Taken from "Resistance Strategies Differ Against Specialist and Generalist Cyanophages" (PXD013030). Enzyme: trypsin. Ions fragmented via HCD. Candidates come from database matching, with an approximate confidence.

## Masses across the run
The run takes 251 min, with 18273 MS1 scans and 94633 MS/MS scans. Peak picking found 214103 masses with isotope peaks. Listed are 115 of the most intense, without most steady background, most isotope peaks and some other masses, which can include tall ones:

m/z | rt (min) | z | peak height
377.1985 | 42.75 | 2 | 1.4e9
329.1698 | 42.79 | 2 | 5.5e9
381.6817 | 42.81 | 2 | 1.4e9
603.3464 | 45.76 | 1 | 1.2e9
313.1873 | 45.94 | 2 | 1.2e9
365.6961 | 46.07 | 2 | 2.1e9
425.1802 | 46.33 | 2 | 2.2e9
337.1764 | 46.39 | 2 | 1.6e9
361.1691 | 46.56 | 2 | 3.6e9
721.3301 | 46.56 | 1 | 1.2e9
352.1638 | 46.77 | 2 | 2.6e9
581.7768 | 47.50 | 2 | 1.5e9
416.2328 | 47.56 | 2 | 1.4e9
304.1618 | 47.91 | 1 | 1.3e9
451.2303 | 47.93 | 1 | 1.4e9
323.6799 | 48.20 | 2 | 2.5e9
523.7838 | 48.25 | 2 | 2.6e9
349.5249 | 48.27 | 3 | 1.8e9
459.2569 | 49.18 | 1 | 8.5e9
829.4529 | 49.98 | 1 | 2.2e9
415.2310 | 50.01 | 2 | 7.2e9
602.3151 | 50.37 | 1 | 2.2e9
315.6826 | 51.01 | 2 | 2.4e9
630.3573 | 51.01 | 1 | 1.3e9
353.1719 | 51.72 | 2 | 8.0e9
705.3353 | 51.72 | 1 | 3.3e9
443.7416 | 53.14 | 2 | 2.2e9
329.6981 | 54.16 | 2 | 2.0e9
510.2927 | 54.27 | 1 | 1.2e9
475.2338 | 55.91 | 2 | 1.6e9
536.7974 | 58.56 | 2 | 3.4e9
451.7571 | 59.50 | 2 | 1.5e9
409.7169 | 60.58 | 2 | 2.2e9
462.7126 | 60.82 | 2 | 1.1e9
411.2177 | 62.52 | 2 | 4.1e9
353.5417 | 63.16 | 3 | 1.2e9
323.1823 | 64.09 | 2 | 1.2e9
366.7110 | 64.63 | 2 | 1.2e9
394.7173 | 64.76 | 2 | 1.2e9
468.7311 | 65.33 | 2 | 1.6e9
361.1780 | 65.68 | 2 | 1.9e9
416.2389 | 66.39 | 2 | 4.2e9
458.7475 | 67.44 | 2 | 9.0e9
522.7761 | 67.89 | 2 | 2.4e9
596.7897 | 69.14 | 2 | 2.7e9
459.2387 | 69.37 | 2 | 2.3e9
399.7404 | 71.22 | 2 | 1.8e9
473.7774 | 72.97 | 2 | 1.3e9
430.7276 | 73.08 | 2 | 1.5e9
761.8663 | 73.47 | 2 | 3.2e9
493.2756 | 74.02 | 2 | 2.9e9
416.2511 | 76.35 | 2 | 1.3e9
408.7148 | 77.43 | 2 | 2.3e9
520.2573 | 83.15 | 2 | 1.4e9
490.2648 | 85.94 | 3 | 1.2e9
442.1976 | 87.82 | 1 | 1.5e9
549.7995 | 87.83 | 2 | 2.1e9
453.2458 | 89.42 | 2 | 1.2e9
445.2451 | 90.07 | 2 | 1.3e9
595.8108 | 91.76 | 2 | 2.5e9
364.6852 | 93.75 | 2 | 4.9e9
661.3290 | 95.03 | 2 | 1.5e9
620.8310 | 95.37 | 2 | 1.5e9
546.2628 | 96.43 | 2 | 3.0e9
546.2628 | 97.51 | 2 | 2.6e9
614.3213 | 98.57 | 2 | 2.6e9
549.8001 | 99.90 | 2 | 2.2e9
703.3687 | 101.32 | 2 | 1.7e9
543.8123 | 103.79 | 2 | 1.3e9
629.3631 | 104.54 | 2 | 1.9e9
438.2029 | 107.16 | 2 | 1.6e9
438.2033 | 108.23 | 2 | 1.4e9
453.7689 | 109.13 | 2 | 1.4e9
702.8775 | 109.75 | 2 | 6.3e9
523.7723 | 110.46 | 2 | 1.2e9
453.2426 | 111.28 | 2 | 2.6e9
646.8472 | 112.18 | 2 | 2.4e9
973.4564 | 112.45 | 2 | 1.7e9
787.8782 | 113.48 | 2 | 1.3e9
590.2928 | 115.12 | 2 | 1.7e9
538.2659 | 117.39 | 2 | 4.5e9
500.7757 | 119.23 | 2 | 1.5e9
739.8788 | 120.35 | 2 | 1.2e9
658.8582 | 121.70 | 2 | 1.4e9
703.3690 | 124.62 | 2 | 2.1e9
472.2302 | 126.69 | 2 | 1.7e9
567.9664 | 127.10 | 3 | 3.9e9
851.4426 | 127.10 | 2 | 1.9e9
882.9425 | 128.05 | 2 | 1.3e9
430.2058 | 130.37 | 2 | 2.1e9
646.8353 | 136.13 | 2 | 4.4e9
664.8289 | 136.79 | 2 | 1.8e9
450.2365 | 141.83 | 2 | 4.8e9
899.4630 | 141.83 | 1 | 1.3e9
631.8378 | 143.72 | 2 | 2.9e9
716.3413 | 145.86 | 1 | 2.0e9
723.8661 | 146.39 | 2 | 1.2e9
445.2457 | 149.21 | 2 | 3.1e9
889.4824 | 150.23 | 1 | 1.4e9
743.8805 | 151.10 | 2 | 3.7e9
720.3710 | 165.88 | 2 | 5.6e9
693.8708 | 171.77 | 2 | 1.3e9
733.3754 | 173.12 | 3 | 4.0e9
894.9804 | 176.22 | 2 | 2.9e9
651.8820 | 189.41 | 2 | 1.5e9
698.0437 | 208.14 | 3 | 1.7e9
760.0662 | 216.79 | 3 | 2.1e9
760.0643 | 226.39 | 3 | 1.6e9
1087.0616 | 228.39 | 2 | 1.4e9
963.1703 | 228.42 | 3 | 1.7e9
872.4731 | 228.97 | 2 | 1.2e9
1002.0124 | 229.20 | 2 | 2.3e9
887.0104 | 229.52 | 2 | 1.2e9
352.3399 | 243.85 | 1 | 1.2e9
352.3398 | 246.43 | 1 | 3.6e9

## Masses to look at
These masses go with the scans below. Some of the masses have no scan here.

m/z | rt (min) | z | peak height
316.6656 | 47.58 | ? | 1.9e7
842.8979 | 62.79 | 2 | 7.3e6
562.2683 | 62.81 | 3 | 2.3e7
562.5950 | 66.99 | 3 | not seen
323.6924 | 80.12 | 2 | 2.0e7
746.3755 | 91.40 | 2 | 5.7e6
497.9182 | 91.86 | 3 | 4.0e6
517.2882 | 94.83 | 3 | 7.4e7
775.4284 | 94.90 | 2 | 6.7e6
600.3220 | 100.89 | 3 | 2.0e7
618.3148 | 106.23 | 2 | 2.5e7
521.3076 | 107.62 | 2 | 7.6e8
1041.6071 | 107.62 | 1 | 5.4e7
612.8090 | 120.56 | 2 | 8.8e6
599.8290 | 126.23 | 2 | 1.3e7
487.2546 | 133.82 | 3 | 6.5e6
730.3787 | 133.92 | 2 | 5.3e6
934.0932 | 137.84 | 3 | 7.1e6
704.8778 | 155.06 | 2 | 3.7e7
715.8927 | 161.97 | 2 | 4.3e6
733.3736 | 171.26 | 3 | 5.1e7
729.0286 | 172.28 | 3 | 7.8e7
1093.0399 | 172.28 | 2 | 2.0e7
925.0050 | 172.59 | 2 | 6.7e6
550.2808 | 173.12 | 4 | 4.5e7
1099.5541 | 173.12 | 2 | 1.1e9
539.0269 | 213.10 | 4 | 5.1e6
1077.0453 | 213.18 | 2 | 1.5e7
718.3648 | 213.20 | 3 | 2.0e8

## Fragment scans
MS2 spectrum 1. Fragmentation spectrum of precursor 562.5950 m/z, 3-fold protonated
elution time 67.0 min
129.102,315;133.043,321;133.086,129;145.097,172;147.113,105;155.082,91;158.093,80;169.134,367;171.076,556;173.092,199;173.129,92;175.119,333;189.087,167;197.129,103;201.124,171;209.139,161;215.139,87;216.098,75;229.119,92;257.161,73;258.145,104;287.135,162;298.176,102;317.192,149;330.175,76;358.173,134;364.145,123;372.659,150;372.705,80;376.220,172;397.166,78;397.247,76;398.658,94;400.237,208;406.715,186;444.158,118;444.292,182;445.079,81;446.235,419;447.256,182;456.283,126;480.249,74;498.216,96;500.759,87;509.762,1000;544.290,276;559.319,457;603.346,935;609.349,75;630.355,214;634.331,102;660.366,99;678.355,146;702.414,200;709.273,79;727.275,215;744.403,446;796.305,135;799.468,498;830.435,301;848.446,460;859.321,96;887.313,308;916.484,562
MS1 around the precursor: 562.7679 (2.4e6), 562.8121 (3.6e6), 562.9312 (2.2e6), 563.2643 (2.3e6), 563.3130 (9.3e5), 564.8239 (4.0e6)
Top candidate: VC[Carbamidomethyl]HTNN[Deamidated]C[Carbamidomethyl]PVGVATQK
Certainty: 60%
Close rivals: VC[Carbamidomethyl]HTN[Deamidated]NC[Carbamidomethyl]PVGVATQK, 35%
The fragments leave the site open.
Matched peaks (top candidate):
- 129.102: y1-H2O
- 133.043: C(cam) immonium
- 147.113: y1
- 257.161: y2-H2O
- 258.145: y2-NH3
- 364.145: b6^2
- 376.220: y3
- 397.166: b3
- 400.237: y8^2
- 444.158: b7^2
- 447.256: y4
- 480.249: y9^2
- 498.216: b4
- 603.346: y6
- 702.414: y7
- 709.273: b6-H2O
- 799.468: y8
- 859.321: a7
- 887.313: b7

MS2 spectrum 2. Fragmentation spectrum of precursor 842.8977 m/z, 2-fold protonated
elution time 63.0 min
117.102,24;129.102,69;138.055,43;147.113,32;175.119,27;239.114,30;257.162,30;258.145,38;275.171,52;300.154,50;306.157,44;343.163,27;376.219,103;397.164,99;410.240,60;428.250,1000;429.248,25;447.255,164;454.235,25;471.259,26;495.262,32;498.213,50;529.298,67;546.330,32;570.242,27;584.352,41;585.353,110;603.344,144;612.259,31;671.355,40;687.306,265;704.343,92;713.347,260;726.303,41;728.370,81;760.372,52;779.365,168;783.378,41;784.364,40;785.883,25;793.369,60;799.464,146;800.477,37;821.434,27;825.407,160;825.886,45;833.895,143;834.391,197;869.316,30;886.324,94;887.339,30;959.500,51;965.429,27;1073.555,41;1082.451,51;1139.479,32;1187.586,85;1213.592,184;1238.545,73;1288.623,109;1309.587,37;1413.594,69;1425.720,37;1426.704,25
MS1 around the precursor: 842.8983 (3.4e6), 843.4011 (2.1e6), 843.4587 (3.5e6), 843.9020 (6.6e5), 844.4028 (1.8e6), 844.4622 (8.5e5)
Top candidate: VC[Carbamidomethyl]HTNNC[Carbamidomethyl]PVGVATQK
Certainty: 99%
Matched peaks:
- 129.102: y1-H2O
- 147.113: y1
- 239.114: internal-HT
- 257.162: y2-H2O
- 258.145: y2-NH3
- 275.171: y2
- 376.219: y3
- 397.164: b3
- 429.248: y4-H2O
- 447.255: y4
- 498.213: b4
- 529.298: y5-NH3
- 546.330: y5
- 570.242: b10^2
- 603.344: y6
- 612.259: b5
- 704.343: y13-H2O^2
- 713.347: y13^2
- 726.303: b6
- 784.364: y14-H2O^2
- 793.369: y14^2
- 799.464: y8
- 833.895: precursor-H2O^2
- 834.391: precursor-NH3^2
- 869.316: b7-NH3
- 886.324: b7
- 959.500: y9
- 1073.555: y10
- 1082.451: b9
- 1139.479: b10
- 1187.586: y11
- 1238.545: b11
- 1288.623: y12
- 1309.587: b12

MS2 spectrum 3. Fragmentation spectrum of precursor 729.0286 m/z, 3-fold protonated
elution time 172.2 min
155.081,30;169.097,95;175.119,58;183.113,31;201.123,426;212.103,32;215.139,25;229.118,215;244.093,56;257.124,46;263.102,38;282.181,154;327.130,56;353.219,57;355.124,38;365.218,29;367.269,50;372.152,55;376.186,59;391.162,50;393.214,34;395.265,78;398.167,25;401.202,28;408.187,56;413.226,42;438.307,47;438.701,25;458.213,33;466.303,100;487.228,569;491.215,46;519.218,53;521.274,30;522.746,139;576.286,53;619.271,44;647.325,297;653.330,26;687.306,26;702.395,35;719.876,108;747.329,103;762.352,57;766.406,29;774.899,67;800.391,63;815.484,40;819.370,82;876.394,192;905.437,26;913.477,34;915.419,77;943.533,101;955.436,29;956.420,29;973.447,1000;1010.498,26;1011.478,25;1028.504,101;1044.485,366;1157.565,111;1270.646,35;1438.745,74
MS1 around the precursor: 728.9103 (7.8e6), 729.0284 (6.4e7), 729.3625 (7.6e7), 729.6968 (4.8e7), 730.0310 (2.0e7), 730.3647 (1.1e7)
Top candidate: DLFDQQPALIAPGGN[Deamidated]AYTHR
Certainty: 99%
Matched peaks:
- 155.081: internal-PG
- 169.097: internal-PA
- 175.119: y1
- 201.123: a2
- 212.103: internal-PGG
- 229.118: b2
- 244.093: internal-DQ
- 257.124: internal-QQ
- 263.102: internal-FD
- 282.181: internal-PAL
- 327.130: internal-PGGN[Deamidated]
- 372.152: internal-DQQ
- 376.186: b3
- 391.162: internal-FDQ
- 395.265: internal-PALI
- 398.167: internal-PGGN[Deamidated]A
- 413.226: y3
- 438.701: y8^2
- 466.303: internal-PALIA
- 487.228: y9^2
- 491.215: b4
- 519.218: internal-FDQQ
- 522.746: y10^2
- 576.286: y4
- 619.271: b5
- 647.325: y5
- 719.876: y14^2
- 747.329: b6
- 762.352: y6
- 774.899: y15-H2O^2
- 819.370: y7
- 876.394: y8
- 915.419: b8
- 955.436: y9-H2O
- 956.420: y9-NH3
- 973.447: y9
- 1010.498: b9-H2O
- 1011.478: b9-NH3
- 1028.504: b9
- 1044.485: y10
- 1157.565: y11
- 1270.646: y12
- 1438.745: y14

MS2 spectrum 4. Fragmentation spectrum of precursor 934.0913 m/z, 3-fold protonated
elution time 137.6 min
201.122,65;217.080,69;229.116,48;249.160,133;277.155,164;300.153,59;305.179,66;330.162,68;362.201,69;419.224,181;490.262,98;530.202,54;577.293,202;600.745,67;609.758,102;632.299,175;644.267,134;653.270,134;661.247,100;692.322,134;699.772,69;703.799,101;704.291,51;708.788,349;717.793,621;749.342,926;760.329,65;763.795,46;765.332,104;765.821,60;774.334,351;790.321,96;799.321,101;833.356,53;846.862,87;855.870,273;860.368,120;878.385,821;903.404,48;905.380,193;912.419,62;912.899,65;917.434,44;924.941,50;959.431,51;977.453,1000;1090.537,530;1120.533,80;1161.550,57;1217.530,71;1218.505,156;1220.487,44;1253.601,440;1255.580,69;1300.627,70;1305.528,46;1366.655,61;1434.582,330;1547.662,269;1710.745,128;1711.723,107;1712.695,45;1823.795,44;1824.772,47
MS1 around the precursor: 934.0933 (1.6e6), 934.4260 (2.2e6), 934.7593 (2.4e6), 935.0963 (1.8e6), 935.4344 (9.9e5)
Top candidate: LADC[Carbamidomethyl]SSRDPSESEIYIVEGDSAGGSAK
Certainty: 99%
Matched peaks:
- 201.122: y2-NH3
- 217.080: internal-SE
- 229.116: internal-VE
- 249.160: internal-IY-CO
- 277.155: internal-IY
- 300.153: b3
- 305.179: y3
- 362.201: y4
- 419.224: y5
- 490.262: y6
- 577.293: y7
- 600.745: b11-H2O^2
- 609.758: b11^2
- 644.267: b12-H2O^2
- 653.270: b12^2
- 692.322: y8
- 708.788: b13-H2O^2
- 717.793: b13^2
- 749.342: y9
- 765.332: b14-H2O^2
- 765.821: b14-NH3^2
- 774.334: b14^2
- 846.862: b15-H2O^2
- 855.870: b15^2
- 860.368: y10-H2O
- 878.385: y10
- 903.404: b16-H2O^2
- 905.380: b8
- 912.419: b16^2
- 977.453: y11
- 1090.537: y12
- 1218.505: b11
- 1253.601: y13
- 1305.528: b12
- 1434.582: b13
- 1547.662: b14
- 1710.745: b15
- 1823.795: b16

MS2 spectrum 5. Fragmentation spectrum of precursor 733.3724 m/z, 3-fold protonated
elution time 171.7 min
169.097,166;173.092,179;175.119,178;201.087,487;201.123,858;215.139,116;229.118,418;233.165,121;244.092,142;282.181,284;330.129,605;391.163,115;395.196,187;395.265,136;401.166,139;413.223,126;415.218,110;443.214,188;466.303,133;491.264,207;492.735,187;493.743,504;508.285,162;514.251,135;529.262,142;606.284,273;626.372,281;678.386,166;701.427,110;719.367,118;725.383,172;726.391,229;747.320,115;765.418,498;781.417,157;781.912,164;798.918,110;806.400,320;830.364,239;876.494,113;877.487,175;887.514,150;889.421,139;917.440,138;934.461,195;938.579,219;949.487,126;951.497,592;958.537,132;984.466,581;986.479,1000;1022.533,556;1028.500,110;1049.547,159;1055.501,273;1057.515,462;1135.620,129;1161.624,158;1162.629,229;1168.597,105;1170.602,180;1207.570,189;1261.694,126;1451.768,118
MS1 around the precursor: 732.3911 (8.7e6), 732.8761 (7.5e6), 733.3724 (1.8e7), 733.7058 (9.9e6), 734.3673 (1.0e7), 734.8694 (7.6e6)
Top candidate: unassigned

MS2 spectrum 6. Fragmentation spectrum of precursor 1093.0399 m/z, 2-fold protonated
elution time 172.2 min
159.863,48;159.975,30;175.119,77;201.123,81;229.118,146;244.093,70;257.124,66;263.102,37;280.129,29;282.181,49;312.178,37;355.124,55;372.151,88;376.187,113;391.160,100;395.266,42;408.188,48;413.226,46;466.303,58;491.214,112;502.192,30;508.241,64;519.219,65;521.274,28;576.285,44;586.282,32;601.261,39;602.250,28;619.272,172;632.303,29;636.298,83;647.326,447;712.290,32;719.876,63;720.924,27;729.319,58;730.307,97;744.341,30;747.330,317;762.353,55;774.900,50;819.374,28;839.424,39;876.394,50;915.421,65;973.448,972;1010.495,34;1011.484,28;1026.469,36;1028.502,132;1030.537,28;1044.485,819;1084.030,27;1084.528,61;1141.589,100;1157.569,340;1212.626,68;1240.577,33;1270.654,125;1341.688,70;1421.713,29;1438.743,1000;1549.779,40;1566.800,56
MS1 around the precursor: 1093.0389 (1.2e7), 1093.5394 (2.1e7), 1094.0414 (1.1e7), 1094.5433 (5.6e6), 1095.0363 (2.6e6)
The same neutral mass as scan 3, at another charge and at about the same time. Shared peaks include scan 3's y7, y8, y9, y10, y11, y12, y14 and y14^2.
Top candidate: DLFDQQPALIAPGGN[Deamidated]AYTHR
Certainty: 99%
Matched peaks:
- 175.119: y1
- 201.123: a2
- 229.118: b2
- 244.093: internal-DQ
- 257.124: internal-QQ
- 263.102: internal-FD
- 282.181: internal-PAL
- 312.178: y2
- 372.151: internal-DQQ
- 376.187: b3
- 391.160: internal-FDQ
- 395.266: internal-PALI
- 413.226: y3
- 466.303: internal-PALIA
- 491.214: b4
- 519.219: internal-FDQQ
- 576.285: y4
- 601.261: b5-H2O
- 602.250: b5-NH3
- 619.272: b5
- 647.326: y5
- 719.876: y14^2
- 729.319: b6-H2O
- 730.307: b6-NH3
- 744.341: y6-H2O
- 747.330: b6
- 762.353: y6
- 774.900: y15-H2O^2
- 819.374: y7
- 839.424: y16-NH3^2
- 876.394: y8
- 915.421: b8
- 973.448: y9
- 1010.495: b9-H2O
- 1011.484: b9-NH3
- 1026.469: y10-H2O
- 1028.502: b9
- 1044.485: y10
- 1084.030: precursor-H2O^2
- 1084.528: precursor-NH3^2
- 1141.589: b10
- 1157.569: y11
- 1212.626: b11
- 1270.654: y12
- 1341.688: y13
- 1421.713: y14-NH3
- 1438.743: y14
- 1549.779: y15-NH3
- 1566.800: y15

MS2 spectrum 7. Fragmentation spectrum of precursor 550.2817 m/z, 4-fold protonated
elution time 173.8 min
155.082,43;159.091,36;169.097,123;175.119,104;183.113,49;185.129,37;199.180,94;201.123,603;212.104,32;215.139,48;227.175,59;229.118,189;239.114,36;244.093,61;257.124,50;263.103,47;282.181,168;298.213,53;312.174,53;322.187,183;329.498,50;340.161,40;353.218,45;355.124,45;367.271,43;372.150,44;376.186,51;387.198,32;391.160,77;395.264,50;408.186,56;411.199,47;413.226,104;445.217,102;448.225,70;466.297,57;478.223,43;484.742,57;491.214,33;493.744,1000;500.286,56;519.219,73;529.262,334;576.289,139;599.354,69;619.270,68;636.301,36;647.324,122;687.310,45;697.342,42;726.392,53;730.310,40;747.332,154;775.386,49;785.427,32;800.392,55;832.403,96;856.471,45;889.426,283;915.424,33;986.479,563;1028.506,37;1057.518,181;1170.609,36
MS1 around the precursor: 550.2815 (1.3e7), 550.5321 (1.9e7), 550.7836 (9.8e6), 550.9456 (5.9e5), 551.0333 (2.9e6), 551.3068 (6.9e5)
Top candidate: not identified

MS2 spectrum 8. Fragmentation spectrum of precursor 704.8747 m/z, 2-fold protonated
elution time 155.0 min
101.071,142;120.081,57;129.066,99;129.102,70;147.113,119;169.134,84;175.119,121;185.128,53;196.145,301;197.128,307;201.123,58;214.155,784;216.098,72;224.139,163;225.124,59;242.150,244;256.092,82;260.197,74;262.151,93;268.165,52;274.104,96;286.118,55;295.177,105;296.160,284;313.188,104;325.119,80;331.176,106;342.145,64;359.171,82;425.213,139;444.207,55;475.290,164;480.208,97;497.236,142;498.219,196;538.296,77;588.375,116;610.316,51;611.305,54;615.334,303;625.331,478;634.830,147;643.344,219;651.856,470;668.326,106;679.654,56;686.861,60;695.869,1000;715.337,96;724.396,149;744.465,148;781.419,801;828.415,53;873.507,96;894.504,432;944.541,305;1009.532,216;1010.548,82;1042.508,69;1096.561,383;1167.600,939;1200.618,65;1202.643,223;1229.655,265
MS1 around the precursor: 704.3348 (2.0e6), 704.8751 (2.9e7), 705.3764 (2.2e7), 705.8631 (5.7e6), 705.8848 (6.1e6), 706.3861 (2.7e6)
Top candidate: QIASDLGVSLYSR
Certainty: 99%
Matched peaks:
- 101.071: a1
- 175.119: y1
- 185.128: internal-IA
- 201.123: internal-SL
- 214.155: a2
- 224.139: b2-H2O
- 225.124: b2-NH3
- 242.150: b2
- 256.092: internal-ASD-H2O
- 262.151: y2
- 274.104: internal-ASD
- 295.177: b3-H2O
- 296.160: b3-NH3
- 313.188: b3
- 425.213: y3
- 497.236: b5-H2O
- 498.219: b5-NH3
- 538.296: y4
- 610.316: b6-H2O
- 611.305: b6-NH3
- 625.331: y5
- 668.326: b7-NH3
- 695.869: precursor-H2O^2
- 724.396: y6
- 781.419: y7
- 894.504: y8
- 1009.532: y9
- 1096.561: y10
- 1167.600: y11

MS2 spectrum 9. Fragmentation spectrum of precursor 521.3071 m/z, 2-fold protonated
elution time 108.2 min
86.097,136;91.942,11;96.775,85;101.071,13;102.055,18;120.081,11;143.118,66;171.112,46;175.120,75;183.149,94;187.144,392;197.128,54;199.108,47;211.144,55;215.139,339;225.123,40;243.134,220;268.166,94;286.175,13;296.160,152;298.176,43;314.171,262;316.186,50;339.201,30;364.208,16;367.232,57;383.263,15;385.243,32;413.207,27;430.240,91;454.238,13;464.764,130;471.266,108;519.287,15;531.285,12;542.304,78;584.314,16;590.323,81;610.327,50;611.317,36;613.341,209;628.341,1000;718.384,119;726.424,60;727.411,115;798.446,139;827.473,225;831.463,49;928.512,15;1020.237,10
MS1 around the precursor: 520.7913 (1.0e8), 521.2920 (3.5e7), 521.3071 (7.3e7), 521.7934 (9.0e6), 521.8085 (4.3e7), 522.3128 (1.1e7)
Top candidate: TITIAAPGAAR
Certainty: 95%
Matched peaks:
- 86.097: L/I immonium
- 175.120: y1
- 187.144: a2
- 197.128: b2-H2O
- 215.139: b2
- 268.166: internal-TIA-H2O
- 286.175: internal-TIA
- 298.176: b3-H2O
- 316.186: b3
- 454.238: y5-NH3
- 471.266: y5
- 542.304: y6
- 613.341: y7
- 726.424: y8
- 827.473: y9

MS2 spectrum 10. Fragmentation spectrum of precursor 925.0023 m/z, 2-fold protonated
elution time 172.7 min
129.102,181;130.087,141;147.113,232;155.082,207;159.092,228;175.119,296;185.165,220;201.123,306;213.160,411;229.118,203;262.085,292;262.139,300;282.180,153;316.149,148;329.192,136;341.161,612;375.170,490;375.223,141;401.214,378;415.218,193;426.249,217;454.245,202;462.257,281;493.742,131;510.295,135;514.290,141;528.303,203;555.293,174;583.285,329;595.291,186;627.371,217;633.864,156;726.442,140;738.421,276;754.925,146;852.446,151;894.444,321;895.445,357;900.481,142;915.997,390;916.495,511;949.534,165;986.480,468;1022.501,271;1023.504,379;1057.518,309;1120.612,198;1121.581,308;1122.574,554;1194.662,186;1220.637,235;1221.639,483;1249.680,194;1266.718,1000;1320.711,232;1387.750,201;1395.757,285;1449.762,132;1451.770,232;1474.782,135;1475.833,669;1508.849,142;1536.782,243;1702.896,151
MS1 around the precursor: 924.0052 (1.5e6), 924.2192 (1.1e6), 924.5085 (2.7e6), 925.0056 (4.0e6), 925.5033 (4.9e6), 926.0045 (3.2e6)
Top candidate: GPWLEPLRGPNGLSLDK
Certainty: 99%
Matched peaks:
- 129.102: y1-H2O
- 130.087: y1-NH3
- 147.113: y1
- 155.082: b2
- 159.092: W immonium
- 262.139: y2
- 316.149: internal-SLD
- 341.161: b3
- 375.223: y3
- 426.249: a4
- 454.245: b4
- 462.257: y4
- 555.293: a5
- 583.285: b5
- 633.864: y12^2
- 754.925: y14^2
- 900.481: y9
- 915.997: precursor-H2O^2
- 916.495: precursor-NH3^2
- 949.534: b8
- 1249.680: y12-NH3
- 1266.718: y12
- 1387.750: b13
- 1395.757: y13
- 1474.782: b14
- 1508.849: y14
- 1702.896: b16

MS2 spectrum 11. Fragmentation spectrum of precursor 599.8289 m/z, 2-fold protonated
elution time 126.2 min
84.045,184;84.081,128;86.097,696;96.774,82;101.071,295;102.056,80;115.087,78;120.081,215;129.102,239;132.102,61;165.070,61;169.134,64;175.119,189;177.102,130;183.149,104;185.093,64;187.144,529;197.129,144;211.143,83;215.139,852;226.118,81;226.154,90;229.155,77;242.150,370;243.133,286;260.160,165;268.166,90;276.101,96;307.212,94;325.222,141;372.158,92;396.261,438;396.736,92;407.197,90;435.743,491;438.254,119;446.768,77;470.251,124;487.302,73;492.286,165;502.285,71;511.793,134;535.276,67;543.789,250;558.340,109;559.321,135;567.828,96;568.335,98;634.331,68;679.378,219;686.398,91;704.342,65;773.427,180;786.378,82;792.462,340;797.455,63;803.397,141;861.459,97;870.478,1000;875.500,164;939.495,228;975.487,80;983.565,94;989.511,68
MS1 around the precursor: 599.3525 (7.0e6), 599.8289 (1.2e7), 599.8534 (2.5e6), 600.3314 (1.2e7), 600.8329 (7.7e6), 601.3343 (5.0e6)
Top candidate: KPVAPGELM[Oxidation]QL
Certainty: 99%
Matched peaks:
- 84.045: E-H2O immonium
- 84.081: K-NH3 immonium
- 86.097: L/I immonium
- 101.071: Q immonium
- 102.056: E immonium
- 132.102: y1
- 226.118: internal-APG
- 226.154: b2
- 242.150: y2-H2O
- 243.133: y2-NH3
- 260.160: y2
- 268.166: internal-PVA
- 307.212: b3-H2O
- 325.222: b3
- 396.261: b4
- 396.736: b8^2
- 407.197: y3
- 470.251: b9^2
- 567.828: precursor-CH4SO^2
- 679.378: b7
- 786.378: y7-NH3
- 792.462: b8
- 803.397: y7
- 875.500: b9-CH4SO
- 939.495: b9

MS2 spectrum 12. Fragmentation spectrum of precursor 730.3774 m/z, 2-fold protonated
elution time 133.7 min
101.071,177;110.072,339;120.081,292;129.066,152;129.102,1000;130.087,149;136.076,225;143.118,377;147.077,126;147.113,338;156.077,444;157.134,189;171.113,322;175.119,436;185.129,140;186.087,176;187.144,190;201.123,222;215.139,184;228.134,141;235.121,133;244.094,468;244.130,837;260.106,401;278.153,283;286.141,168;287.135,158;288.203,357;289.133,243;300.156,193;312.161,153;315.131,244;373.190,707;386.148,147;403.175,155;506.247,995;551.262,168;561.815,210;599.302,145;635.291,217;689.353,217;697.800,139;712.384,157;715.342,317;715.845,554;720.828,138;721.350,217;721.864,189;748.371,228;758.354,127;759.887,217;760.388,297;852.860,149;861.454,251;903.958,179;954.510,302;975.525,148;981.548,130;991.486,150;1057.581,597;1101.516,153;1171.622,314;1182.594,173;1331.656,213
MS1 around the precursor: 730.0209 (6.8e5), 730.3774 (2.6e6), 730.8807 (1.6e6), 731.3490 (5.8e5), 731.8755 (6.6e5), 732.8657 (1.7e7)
Top candidate: KC[Carbamidomethyl]NPVLLEPMMK
Certainty: 99%
Matched peaks:
- 129.102: y1-H2O
- 130.087: y1-NH3
- 147.113: y1
- 278.153: y2
- 289.133: b2
- 386.148: b3-NH3
- 403.175: b3
- 506.247: y4
- 599.302: b5
- 635.291: y5
- 712.384: b6
- 721.864: precursor-NH3^2
- 748.371: y6
- 861.454: y7
- 954.510: b8
- 1057.581: y9
- 1171.622: y10
- 1182.594: b10
- 1331.656: y11

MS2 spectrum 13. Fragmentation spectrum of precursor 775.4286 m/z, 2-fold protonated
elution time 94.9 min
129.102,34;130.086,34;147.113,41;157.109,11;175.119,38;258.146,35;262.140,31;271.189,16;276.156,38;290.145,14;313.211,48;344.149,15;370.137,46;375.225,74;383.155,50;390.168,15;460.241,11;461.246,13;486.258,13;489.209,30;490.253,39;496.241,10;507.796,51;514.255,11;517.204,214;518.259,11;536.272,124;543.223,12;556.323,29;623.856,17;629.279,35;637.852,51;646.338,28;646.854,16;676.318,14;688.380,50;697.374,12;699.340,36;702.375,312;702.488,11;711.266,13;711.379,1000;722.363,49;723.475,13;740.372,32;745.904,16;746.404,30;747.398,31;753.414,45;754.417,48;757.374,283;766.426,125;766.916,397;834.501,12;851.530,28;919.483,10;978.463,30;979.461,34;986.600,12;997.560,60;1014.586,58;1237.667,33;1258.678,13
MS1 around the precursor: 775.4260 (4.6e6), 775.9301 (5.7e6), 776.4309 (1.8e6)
Top candidate: RRPITVQYPYEK
Certainty: 99%
Matched peaks:
- 129.102: y1-H2O
- 130.086: y1-NH3
- 147.113: y1
- 258.146: y2-H2O
- 276.156: y2
- 313.211: b2
- 390.168: internal-PYE
- 507.796: b8^2
- 514.255: y8^2
- 518.259: y4-H2O
- 536.272: y4
- 556.323: b9^2
- 637.852: b10^2
- 688.380: y11-H2O^2
- 697.374: y11^2
- 699.340: y5
- 702.375: b11^2
- 723.475: b6
- 766.426: precursor-H2O^2
- 766.916: precursor-NH3^2
- 834.501: b7-NH3
- 851.530: b7
- 997.560: b8-NH3
- 1014.586: b8
- 1237.667: y10

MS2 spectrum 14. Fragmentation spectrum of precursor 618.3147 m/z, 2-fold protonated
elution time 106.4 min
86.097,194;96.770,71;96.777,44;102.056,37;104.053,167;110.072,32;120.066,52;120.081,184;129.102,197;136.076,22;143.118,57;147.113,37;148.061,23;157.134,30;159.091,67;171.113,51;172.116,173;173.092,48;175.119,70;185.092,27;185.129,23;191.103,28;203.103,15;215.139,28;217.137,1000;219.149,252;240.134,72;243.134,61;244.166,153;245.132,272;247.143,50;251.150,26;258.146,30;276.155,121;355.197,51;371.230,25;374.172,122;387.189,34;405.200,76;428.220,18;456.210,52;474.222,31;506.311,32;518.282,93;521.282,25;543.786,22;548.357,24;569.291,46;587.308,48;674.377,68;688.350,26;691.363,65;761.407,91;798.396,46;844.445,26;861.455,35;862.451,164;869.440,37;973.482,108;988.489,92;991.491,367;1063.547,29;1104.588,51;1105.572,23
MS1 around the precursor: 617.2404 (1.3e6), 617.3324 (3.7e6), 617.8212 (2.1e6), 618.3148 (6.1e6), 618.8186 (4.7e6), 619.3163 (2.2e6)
Top candidate: MIETSGVIEKE
Certainty: 99%
Matched peaks:
- 86.097: L/I immonium
- 102.056: E immonium
- 104.053: M immonium
- 148.061: y1
- 215.139: internal-IE-CO
- 217.137: a2
- 243.134: internal-IE
- 245.132: b2
- 258.146: y2-H2O
- 276.155: y2
- 371.230: internal-IEK
- 374.172: b3
- 387.189: y3-H2O
- 405.200: y3
- 518.282: y4
- 543.786: y10-H2O^2
- 674.377: y6
- 761.407: y7
- 844.445: y8-H2O
- 862.451: y8
- 973.482: y9-H2O
- 991.491: y9
- 1104.588: y10

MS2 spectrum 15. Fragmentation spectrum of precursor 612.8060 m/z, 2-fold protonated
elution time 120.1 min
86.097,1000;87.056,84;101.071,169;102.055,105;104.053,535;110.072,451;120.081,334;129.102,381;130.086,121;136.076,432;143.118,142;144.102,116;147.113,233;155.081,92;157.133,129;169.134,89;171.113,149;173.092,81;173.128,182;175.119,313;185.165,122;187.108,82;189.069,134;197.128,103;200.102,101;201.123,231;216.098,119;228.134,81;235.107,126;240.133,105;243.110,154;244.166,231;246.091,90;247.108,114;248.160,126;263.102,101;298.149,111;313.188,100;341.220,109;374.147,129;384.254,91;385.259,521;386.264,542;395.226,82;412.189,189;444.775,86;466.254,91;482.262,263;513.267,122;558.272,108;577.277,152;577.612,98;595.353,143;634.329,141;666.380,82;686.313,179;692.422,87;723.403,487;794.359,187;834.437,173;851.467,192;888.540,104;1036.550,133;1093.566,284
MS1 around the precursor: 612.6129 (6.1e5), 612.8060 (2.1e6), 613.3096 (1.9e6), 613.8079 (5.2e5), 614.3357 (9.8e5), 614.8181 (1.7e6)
Top candidate: MGGGAQGALSFTK
Certainty: 99%
Matched peaks:
- 86.097: L/I immonium
- 101.071: Q immonium
- 104.053: M immonium
- 120.081: F immonium
- 129.102: y1-H2O
- 130.086: y1-NH3
- 147.113: y1
- 189.069: b2
- 243.110: internal-GGGA
- 246.091: b3
- 248.160: y2
- 374.147: b5
- 395.226: y3
- 482.262: y4
- 595.353: y5
- 666.380: y6
- 723.403: y7
- 834.437: y8-NH3
- 851.467: y8
- 1036.550: y11
- 1093.566: y12

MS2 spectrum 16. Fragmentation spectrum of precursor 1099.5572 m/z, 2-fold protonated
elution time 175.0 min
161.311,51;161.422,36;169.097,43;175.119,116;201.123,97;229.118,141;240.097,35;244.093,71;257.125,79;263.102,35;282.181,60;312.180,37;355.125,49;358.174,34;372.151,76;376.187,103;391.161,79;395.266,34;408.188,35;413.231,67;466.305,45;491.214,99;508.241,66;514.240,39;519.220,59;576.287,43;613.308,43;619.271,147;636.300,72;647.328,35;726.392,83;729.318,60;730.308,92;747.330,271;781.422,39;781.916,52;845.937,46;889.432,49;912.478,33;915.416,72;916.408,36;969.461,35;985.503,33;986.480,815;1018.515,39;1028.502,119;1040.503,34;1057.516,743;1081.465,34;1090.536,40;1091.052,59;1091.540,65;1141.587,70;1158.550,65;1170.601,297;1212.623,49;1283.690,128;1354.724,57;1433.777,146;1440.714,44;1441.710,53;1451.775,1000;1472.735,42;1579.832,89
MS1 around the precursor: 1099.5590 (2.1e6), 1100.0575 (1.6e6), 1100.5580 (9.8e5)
Top candidate: unknown

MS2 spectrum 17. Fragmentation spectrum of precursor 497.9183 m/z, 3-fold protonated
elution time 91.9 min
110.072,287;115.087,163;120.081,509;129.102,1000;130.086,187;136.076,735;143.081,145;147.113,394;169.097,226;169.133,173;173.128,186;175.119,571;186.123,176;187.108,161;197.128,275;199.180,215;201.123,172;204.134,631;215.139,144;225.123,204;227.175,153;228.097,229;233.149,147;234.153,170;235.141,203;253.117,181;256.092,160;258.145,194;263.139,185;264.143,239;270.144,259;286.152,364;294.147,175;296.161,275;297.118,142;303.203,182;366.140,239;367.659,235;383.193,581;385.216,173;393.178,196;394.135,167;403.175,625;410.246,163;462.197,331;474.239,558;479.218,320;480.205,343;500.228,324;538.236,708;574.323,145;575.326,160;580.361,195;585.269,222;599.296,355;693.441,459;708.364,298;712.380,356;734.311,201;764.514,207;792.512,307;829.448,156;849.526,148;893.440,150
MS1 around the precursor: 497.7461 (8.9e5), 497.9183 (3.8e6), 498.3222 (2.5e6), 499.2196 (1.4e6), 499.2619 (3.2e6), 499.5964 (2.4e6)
Relative to scan 12, the neutral mass is about 31.99 Da heavier. The peaks in common include scan 12's b3, b5, b6 and y1. Moved by the same mass: that scan's y4 to 538.236, y7 to 893.440.
Top candidate: KC[Carbamidomethyl]NPVLLEPM[Oxidation]M[Oxidation]K
Certainty: 99%
Matched peaks:
- 129.102: y1-H2O
- 130.086: y1-NH3
- 147.113: y1
- 294.147: y2
- 403.175: b3
- 474.239: y4-CH4SO
- 500.228: b4
- 538.236: y4
- 599.296: b5
- 712.380: b6
- 829.448: y7-CH4SO
- 893.440: y7

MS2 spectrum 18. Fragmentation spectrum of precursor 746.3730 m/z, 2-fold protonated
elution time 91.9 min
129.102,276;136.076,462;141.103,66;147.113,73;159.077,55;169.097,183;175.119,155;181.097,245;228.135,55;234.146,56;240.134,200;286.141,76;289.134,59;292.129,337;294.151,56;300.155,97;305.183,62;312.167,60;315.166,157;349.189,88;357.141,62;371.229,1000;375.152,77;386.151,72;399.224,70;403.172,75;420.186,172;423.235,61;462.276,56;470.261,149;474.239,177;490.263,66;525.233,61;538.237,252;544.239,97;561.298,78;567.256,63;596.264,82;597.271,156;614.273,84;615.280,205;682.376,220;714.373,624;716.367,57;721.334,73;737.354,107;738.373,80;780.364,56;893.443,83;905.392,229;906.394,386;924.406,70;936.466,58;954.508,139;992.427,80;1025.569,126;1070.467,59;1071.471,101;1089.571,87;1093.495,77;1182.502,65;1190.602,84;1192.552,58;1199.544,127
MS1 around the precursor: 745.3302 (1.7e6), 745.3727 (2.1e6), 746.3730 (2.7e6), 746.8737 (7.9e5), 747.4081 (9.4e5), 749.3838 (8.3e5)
The same neutral mass as scan 17, in a different charge state and at about the same time. Shared peaks include scan 17's b3, y1, y2, y4 and y7.
Top candidate: KC[Carbamidomethyl]NPVLLEPM[Oxidation]M[Oxidation]K
Certainty: 90%
Matched peaks:
- 129.102: y1-H2O
- 147.113: y1
- 289.134: b2
- 294.151: y2
- 386.151: b3-NH3
- 403.172: b3
- 474.239: y4-CH4SO
- 538.237: y4
- 714.373: precursor-CH4SO^2
- 716.367: y6-CH4SO
- 780.364: y6
- 893.443: y7
- 954.508: b8
- 1025.569: y9-CH4SO
- 1089.571: y9

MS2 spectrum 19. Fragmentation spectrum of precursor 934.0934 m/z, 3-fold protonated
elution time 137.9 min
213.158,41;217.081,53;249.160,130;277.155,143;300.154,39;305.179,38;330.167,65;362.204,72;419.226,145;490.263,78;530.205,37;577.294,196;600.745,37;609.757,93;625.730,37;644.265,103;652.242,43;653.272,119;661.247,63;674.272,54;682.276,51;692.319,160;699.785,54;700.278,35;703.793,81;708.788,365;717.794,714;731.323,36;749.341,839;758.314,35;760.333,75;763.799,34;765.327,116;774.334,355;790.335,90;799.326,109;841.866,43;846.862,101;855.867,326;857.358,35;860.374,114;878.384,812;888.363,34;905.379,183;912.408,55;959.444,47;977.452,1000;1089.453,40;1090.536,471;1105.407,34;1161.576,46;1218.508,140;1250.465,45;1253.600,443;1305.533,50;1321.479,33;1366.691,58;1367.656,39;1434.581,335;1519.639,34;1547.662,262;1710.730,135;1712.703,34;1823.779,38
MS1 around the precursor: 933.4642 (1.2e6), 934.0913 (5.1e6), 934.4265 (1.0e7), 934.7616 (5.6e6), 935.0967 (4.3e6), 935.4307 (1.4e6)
The same precursor as scan 4 and at about the same time. The peaks in common include scan 4's y6, y7, y8, y9, y10, y11, y12 and y13.
Top candidate: LADC[Carbamidomethyl]SSRDPSESEIYIVEGDSAGGSAK
Certainty: 99%
Matched peaks:
- 213.158: internal-IV
- 217.081: internal-SE
- 249.160: internal-IY-CO
- 277.155: internal-IY
- 300.154: b3
- 305.179: y3
- 330.167: internal-SEI
- 362.204: y4
- 419.226: y5
- 490.263: y6
- 530.205: internal-PSESE
- 577.294: y7
- 600.745: b11-H2O^2
- 609.757: b11^2
- 644.265: b12-H2O^2
- 653.272: b12^2
- 692.319: y8
- 708.788: b13-H2O^2
- 717.794: b13^2
- 749.341: y9
- 765.327: b14-H2O^2
- 774.334: b14^2
- 846.862: b15-H2O^2
- 855.867: b15^2
- 860.374: y10-H2O
- 878.384: y10
- 905.379: b8
- 912.408: b16^2
- 959.444: y11-H2O
- 977.452: y11
- 1089.453: b10
- 1090.536: y12
- 1218.508: b11
- 1253.600: y13
- 1305.533: b12
- 1366.691: y14
- 1434.581: b13
- 1547.662: b14
- 1710.730: b15

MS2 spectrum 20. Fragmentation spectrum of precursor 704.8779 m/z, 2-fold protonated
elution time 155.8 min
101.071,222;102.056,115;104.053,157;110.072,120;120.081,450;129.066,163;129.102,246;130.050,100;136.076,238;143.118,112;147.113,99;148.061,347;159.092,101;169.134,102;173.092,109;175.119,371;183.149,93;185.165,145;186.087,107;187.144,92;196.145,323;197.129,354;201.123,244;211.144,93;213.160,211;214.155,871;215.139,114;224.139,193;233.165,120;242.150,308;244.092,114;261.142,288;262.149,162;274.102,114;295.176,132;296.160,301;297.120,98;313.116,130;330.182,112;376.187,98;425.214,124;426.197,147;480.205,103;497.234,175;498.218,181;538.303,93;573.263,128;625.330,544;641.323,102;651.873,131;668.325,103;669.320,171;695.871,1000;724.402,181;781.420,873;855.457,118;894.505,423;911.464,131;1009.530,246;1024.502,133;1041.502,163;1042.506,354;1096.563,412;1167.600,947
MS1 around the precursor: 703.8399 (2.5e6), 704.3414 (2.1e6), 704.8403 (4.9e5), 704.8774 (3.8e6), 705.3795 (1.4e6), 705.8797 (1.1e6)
Same precursor as scan 8. The peaks in common include that scan's y4, y5, y6, y7, y8, y9, y10 and y11.
Top candidate: QIASDLGVSLYSR
Certainty: 99%
Matched peaks:
- 101.071: a1
- 136.076: Y immonium
- 175.119: y1
- 201.123: internal-SL
- 214.155: a2
- 224.139: b2-H2O
- 242.150: b2
- 262.149: y2
- 274.102: internal-ASD
- 295.176: b3-H2O
- 296.160: b3-NH3
- 425.214: y3
- 497.234: b5-H2O
- 498.218: b5-NH3
- 538.303: y4
- 625.330: y5
- 668.325: b7-NH3
- 695.871: precursor-H2O^2
- 724.402: y6
- 781.420: y7
- 894.505: y8
- 1009.530: y9
- 1096.563: y10
- 1167.600: y11

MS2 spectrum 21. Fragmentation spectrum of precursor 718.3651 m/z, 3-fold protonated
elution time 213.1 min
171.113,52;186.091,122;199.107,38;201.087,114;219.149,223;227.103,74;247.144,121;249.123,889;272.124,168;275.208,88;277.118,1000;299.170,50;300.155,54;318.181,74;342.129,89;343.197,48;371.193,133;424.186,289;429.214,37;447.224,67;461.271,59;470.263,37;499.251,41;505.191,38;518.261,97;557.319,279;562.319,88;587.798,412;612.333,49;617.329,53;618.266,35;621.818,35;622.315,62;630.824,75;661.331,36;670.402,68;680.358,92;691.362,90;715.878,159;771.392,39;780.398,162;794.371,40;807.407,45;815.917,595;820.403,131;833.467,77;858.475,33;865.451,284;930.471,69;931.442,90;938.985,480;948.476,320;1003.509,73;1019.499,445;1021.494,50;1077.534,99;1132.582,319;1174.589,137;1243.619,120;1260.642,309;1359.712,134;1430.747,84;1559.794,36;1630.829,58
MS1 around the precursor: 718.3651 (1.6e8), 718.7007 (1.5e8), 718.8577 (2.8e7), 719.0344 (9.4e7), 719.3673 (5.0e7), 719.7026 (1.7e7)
Top candidate: FEFVAEAVQLAQEETGEKK
Certainty: 99%
Matched peaks:
- 171.113: internal-VA
- 201.087: internal-AE
- 219.149: internal-FV-CO
- 247.144: internal-FV
- 249.123: a2
- 272.124: internal-AEA
- 275.208: y2
- 277.118: b2
- 299.170: internal-AVQ
- 300.155: internal-VAE
- 318.181: internal-FVA
- 371.193: internal-VAEA
- 424.186: b3
- 447.224: internal-EFVA
- 461.271: y4
- 562.319: y5
- 621.818: y11-H2O^2
- 622.315: y11-NH3^2
- 630.824: y11^2
- 680.358: y12^2
- 691.362: y6
- 715.878: y13^2
- 771.392: y14-H2O^2
- 780.398: y14^2
- 794.371: b7
- 807.407: y15-NH3^2
- 815.917: y15^2
- 820.403: y7
- 865.451: y16^2
- 931.442: y8-NH3
- 938.985: y17^2
- 1003.509: y18^2
- 1019.499: y9
- 1021.494: b9
- 1132.582: y10
- 1243.619: y11-NH3
- 1260.642: y11
- 1359.712: y12
- 1430.747: y13
- 1559.794: y14
- 1630.829: y15

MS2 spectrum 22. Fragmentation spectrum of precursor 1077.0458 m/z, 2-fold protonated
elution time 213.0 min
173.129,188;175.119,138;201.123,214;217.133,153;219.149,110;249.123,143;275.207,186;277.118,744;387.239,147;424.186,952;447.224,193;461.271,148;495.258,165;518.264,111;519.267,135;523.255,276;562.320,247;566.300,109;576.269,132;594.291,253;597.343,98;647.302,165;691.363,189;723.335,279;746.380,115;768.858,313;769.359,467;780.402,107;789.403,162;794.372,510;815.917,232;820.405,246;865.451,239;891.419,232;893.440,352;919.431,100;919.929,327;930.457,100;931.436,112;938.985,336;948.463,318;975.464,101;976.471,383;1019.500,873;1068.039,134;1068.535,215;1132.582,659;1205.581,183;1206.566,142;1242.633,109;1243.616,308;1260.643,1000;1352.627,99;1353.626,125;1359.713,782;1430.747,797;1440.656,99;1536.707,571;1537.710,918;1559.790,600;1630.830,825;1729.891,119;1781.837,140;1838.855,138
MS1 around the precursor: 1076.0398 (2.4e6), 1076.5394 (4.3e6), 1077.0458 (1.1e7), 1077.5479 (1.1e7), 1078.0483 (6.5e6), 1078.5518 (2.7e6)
The same neutral mass as scan 21, at another charge and at about the same time. The peaks in common include that scan's y12, y13, y14, y14^2, y15, y15^2, y16^2 and y17^2.
Top candidate: FEFVAEAVQLAQEETGEKK
Certainty: 99%
Matched peaks:
- 249.123: a2
- 275.207: y2
- 277.118: b2
- 424.186: b3
- 447.224: internal-EFVA
- 461.271: y4
- 495.258: a4
- 523.255: b4
- 562.320: y5
- 566.300: a5
- 594.291: b5
- 691.363: y6
- 723.335: b6
- 780.402: y14^2
- 794.372: b7
- 815.917: y15^2
- 820.405: y7
- 865.451: y16^2
- 893.440: b8
- 930.457: y8-H2O
- 931.436: y8-NH3
- 938.985: y17^2
- 948.463: y8
- 1019.500: y9
- 1068.039: precursor-H2O^2
- 1068.535: precursor-NH3^2
- 1132.582: y10
- 1242.633: y11-H2O
- 1243.616: y11-NH3
- 1260.643: y11
- 1359.713: y12
- 1430.747: y13
- 1559.790: y14
- 1630.830: y15
- 1729.891: y16

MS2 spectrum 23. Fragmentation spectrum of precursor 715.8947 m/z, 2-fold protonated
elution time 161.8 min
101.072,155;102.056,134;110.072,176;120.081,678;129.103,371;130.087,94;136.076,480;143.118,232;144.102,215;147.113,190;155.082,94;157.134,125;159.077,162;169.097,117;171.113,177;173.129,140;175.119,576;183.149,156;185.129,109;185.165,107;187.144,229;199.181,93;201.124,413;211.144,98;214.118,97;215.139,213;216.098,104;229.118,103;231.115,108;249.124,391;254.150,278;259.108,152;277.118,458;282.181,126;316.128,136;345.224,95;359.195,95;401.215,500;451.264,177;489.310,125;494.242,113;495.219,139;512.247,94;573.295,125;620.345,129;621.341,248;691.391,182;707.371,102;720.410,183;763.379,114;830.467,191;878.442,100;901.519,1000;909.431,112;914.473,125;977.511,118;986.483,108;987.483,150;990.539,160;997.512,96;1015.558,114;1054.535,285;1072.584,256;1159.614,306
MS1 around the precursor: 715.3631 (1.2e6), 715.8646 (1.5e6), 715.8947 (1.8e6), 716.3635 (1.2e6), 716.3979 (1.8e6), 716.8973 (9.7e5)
Top candidate: GTLSGNPLAMTAGIK
Certainty: 90%
Matched peaks:
- 129.103: y1-H2O
- 130.087: y1-NH3
- 147.113: y1
- 159.077: b2
- 254.150: b3-H2O
- 282.181: internal-PLA
- 359.195: b4
- 451.264: y9^2
- 489.310: y5
- 512.247: b6-H2O
- 620.345: y6
- 691.391: y7
- 707.371: precursor-NH3^2
- 901.519: y9
- 1015.558: y10
- 1072.584: y11
- 1159.614: y12

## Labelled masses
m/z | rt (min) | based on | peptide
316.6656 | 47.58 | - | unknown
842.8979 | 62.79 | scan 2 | VC[Carbamidomethyl]HTNNC[Carbamidomethyl]PVGVATQK
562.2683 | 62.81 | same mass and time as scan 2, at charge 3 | VC[Carbamidomethyl]HTNNC[Carbamidomethyl]PVGVATQK
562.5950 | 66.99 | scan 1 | VC[Carbamidomethyl]HTNN[Deamidated]C[Carbamidomethyl]PVGVATQK (site uncertain)
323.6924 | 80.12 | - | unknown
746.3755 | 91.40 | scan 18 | KC[Carbamidomethyl]NPVLLEPM[Oxidation]M[Oxidation]K
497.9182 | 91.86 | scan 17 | KC[Carbamidomethyl]NPVLLEPM[Oxidation]M[Oxidation]K
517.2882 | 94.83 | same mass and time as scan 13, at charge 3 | RRPITVQYPYEK
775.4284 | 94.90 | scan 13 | RRPITVQYPYEK
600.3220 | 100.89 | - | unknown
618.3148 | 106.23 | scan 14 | MIETSGVIEKE
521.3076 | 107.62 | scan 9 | TITIAAPGAAR
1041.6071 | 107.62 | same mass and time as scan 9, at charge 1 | TITIAAPGAAR
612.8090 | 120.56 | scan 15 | MGGGAQGALSFTK
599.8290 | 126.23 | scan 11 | KPVAPGELM[Oxidation]QL
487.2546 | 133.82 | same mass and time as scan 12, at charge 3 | KC[Carbamidomethyl]NPVLLEPMMK
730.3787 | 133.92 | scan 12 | KC[Carbamidomethyl]NPVLLEPMMK
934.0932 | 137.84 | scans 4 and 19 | LADC[Carbamidomethyl]SSRDPSESEIYIVEGDSAGGSAK
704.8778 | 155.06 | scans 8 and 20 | QIASDLGVSLYSR
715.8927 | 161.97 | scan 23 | GTLSGNPLAMTAGIK
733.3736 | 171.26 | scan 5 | unknown
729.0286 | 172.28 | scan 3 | DLFDQQPALIAPGGN[Deamidated]AYTHR
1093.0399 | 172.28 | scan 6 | DLFDQQPALIAPGGN[Deamidated]AYTHR
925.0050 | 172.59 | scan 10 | GPWLEPLRGPNGLSLDK
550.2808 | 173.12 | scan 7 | unknown
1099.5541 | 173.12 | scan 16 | unknown
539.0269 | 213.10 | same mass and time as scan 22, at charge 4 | FEFVAEAVQLAQEETGEKK
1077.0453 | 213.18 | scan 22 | FEFVAEAVQLAQEETGEKK
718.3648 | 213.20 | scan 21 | FEFVAEAVQLAQEETGEKK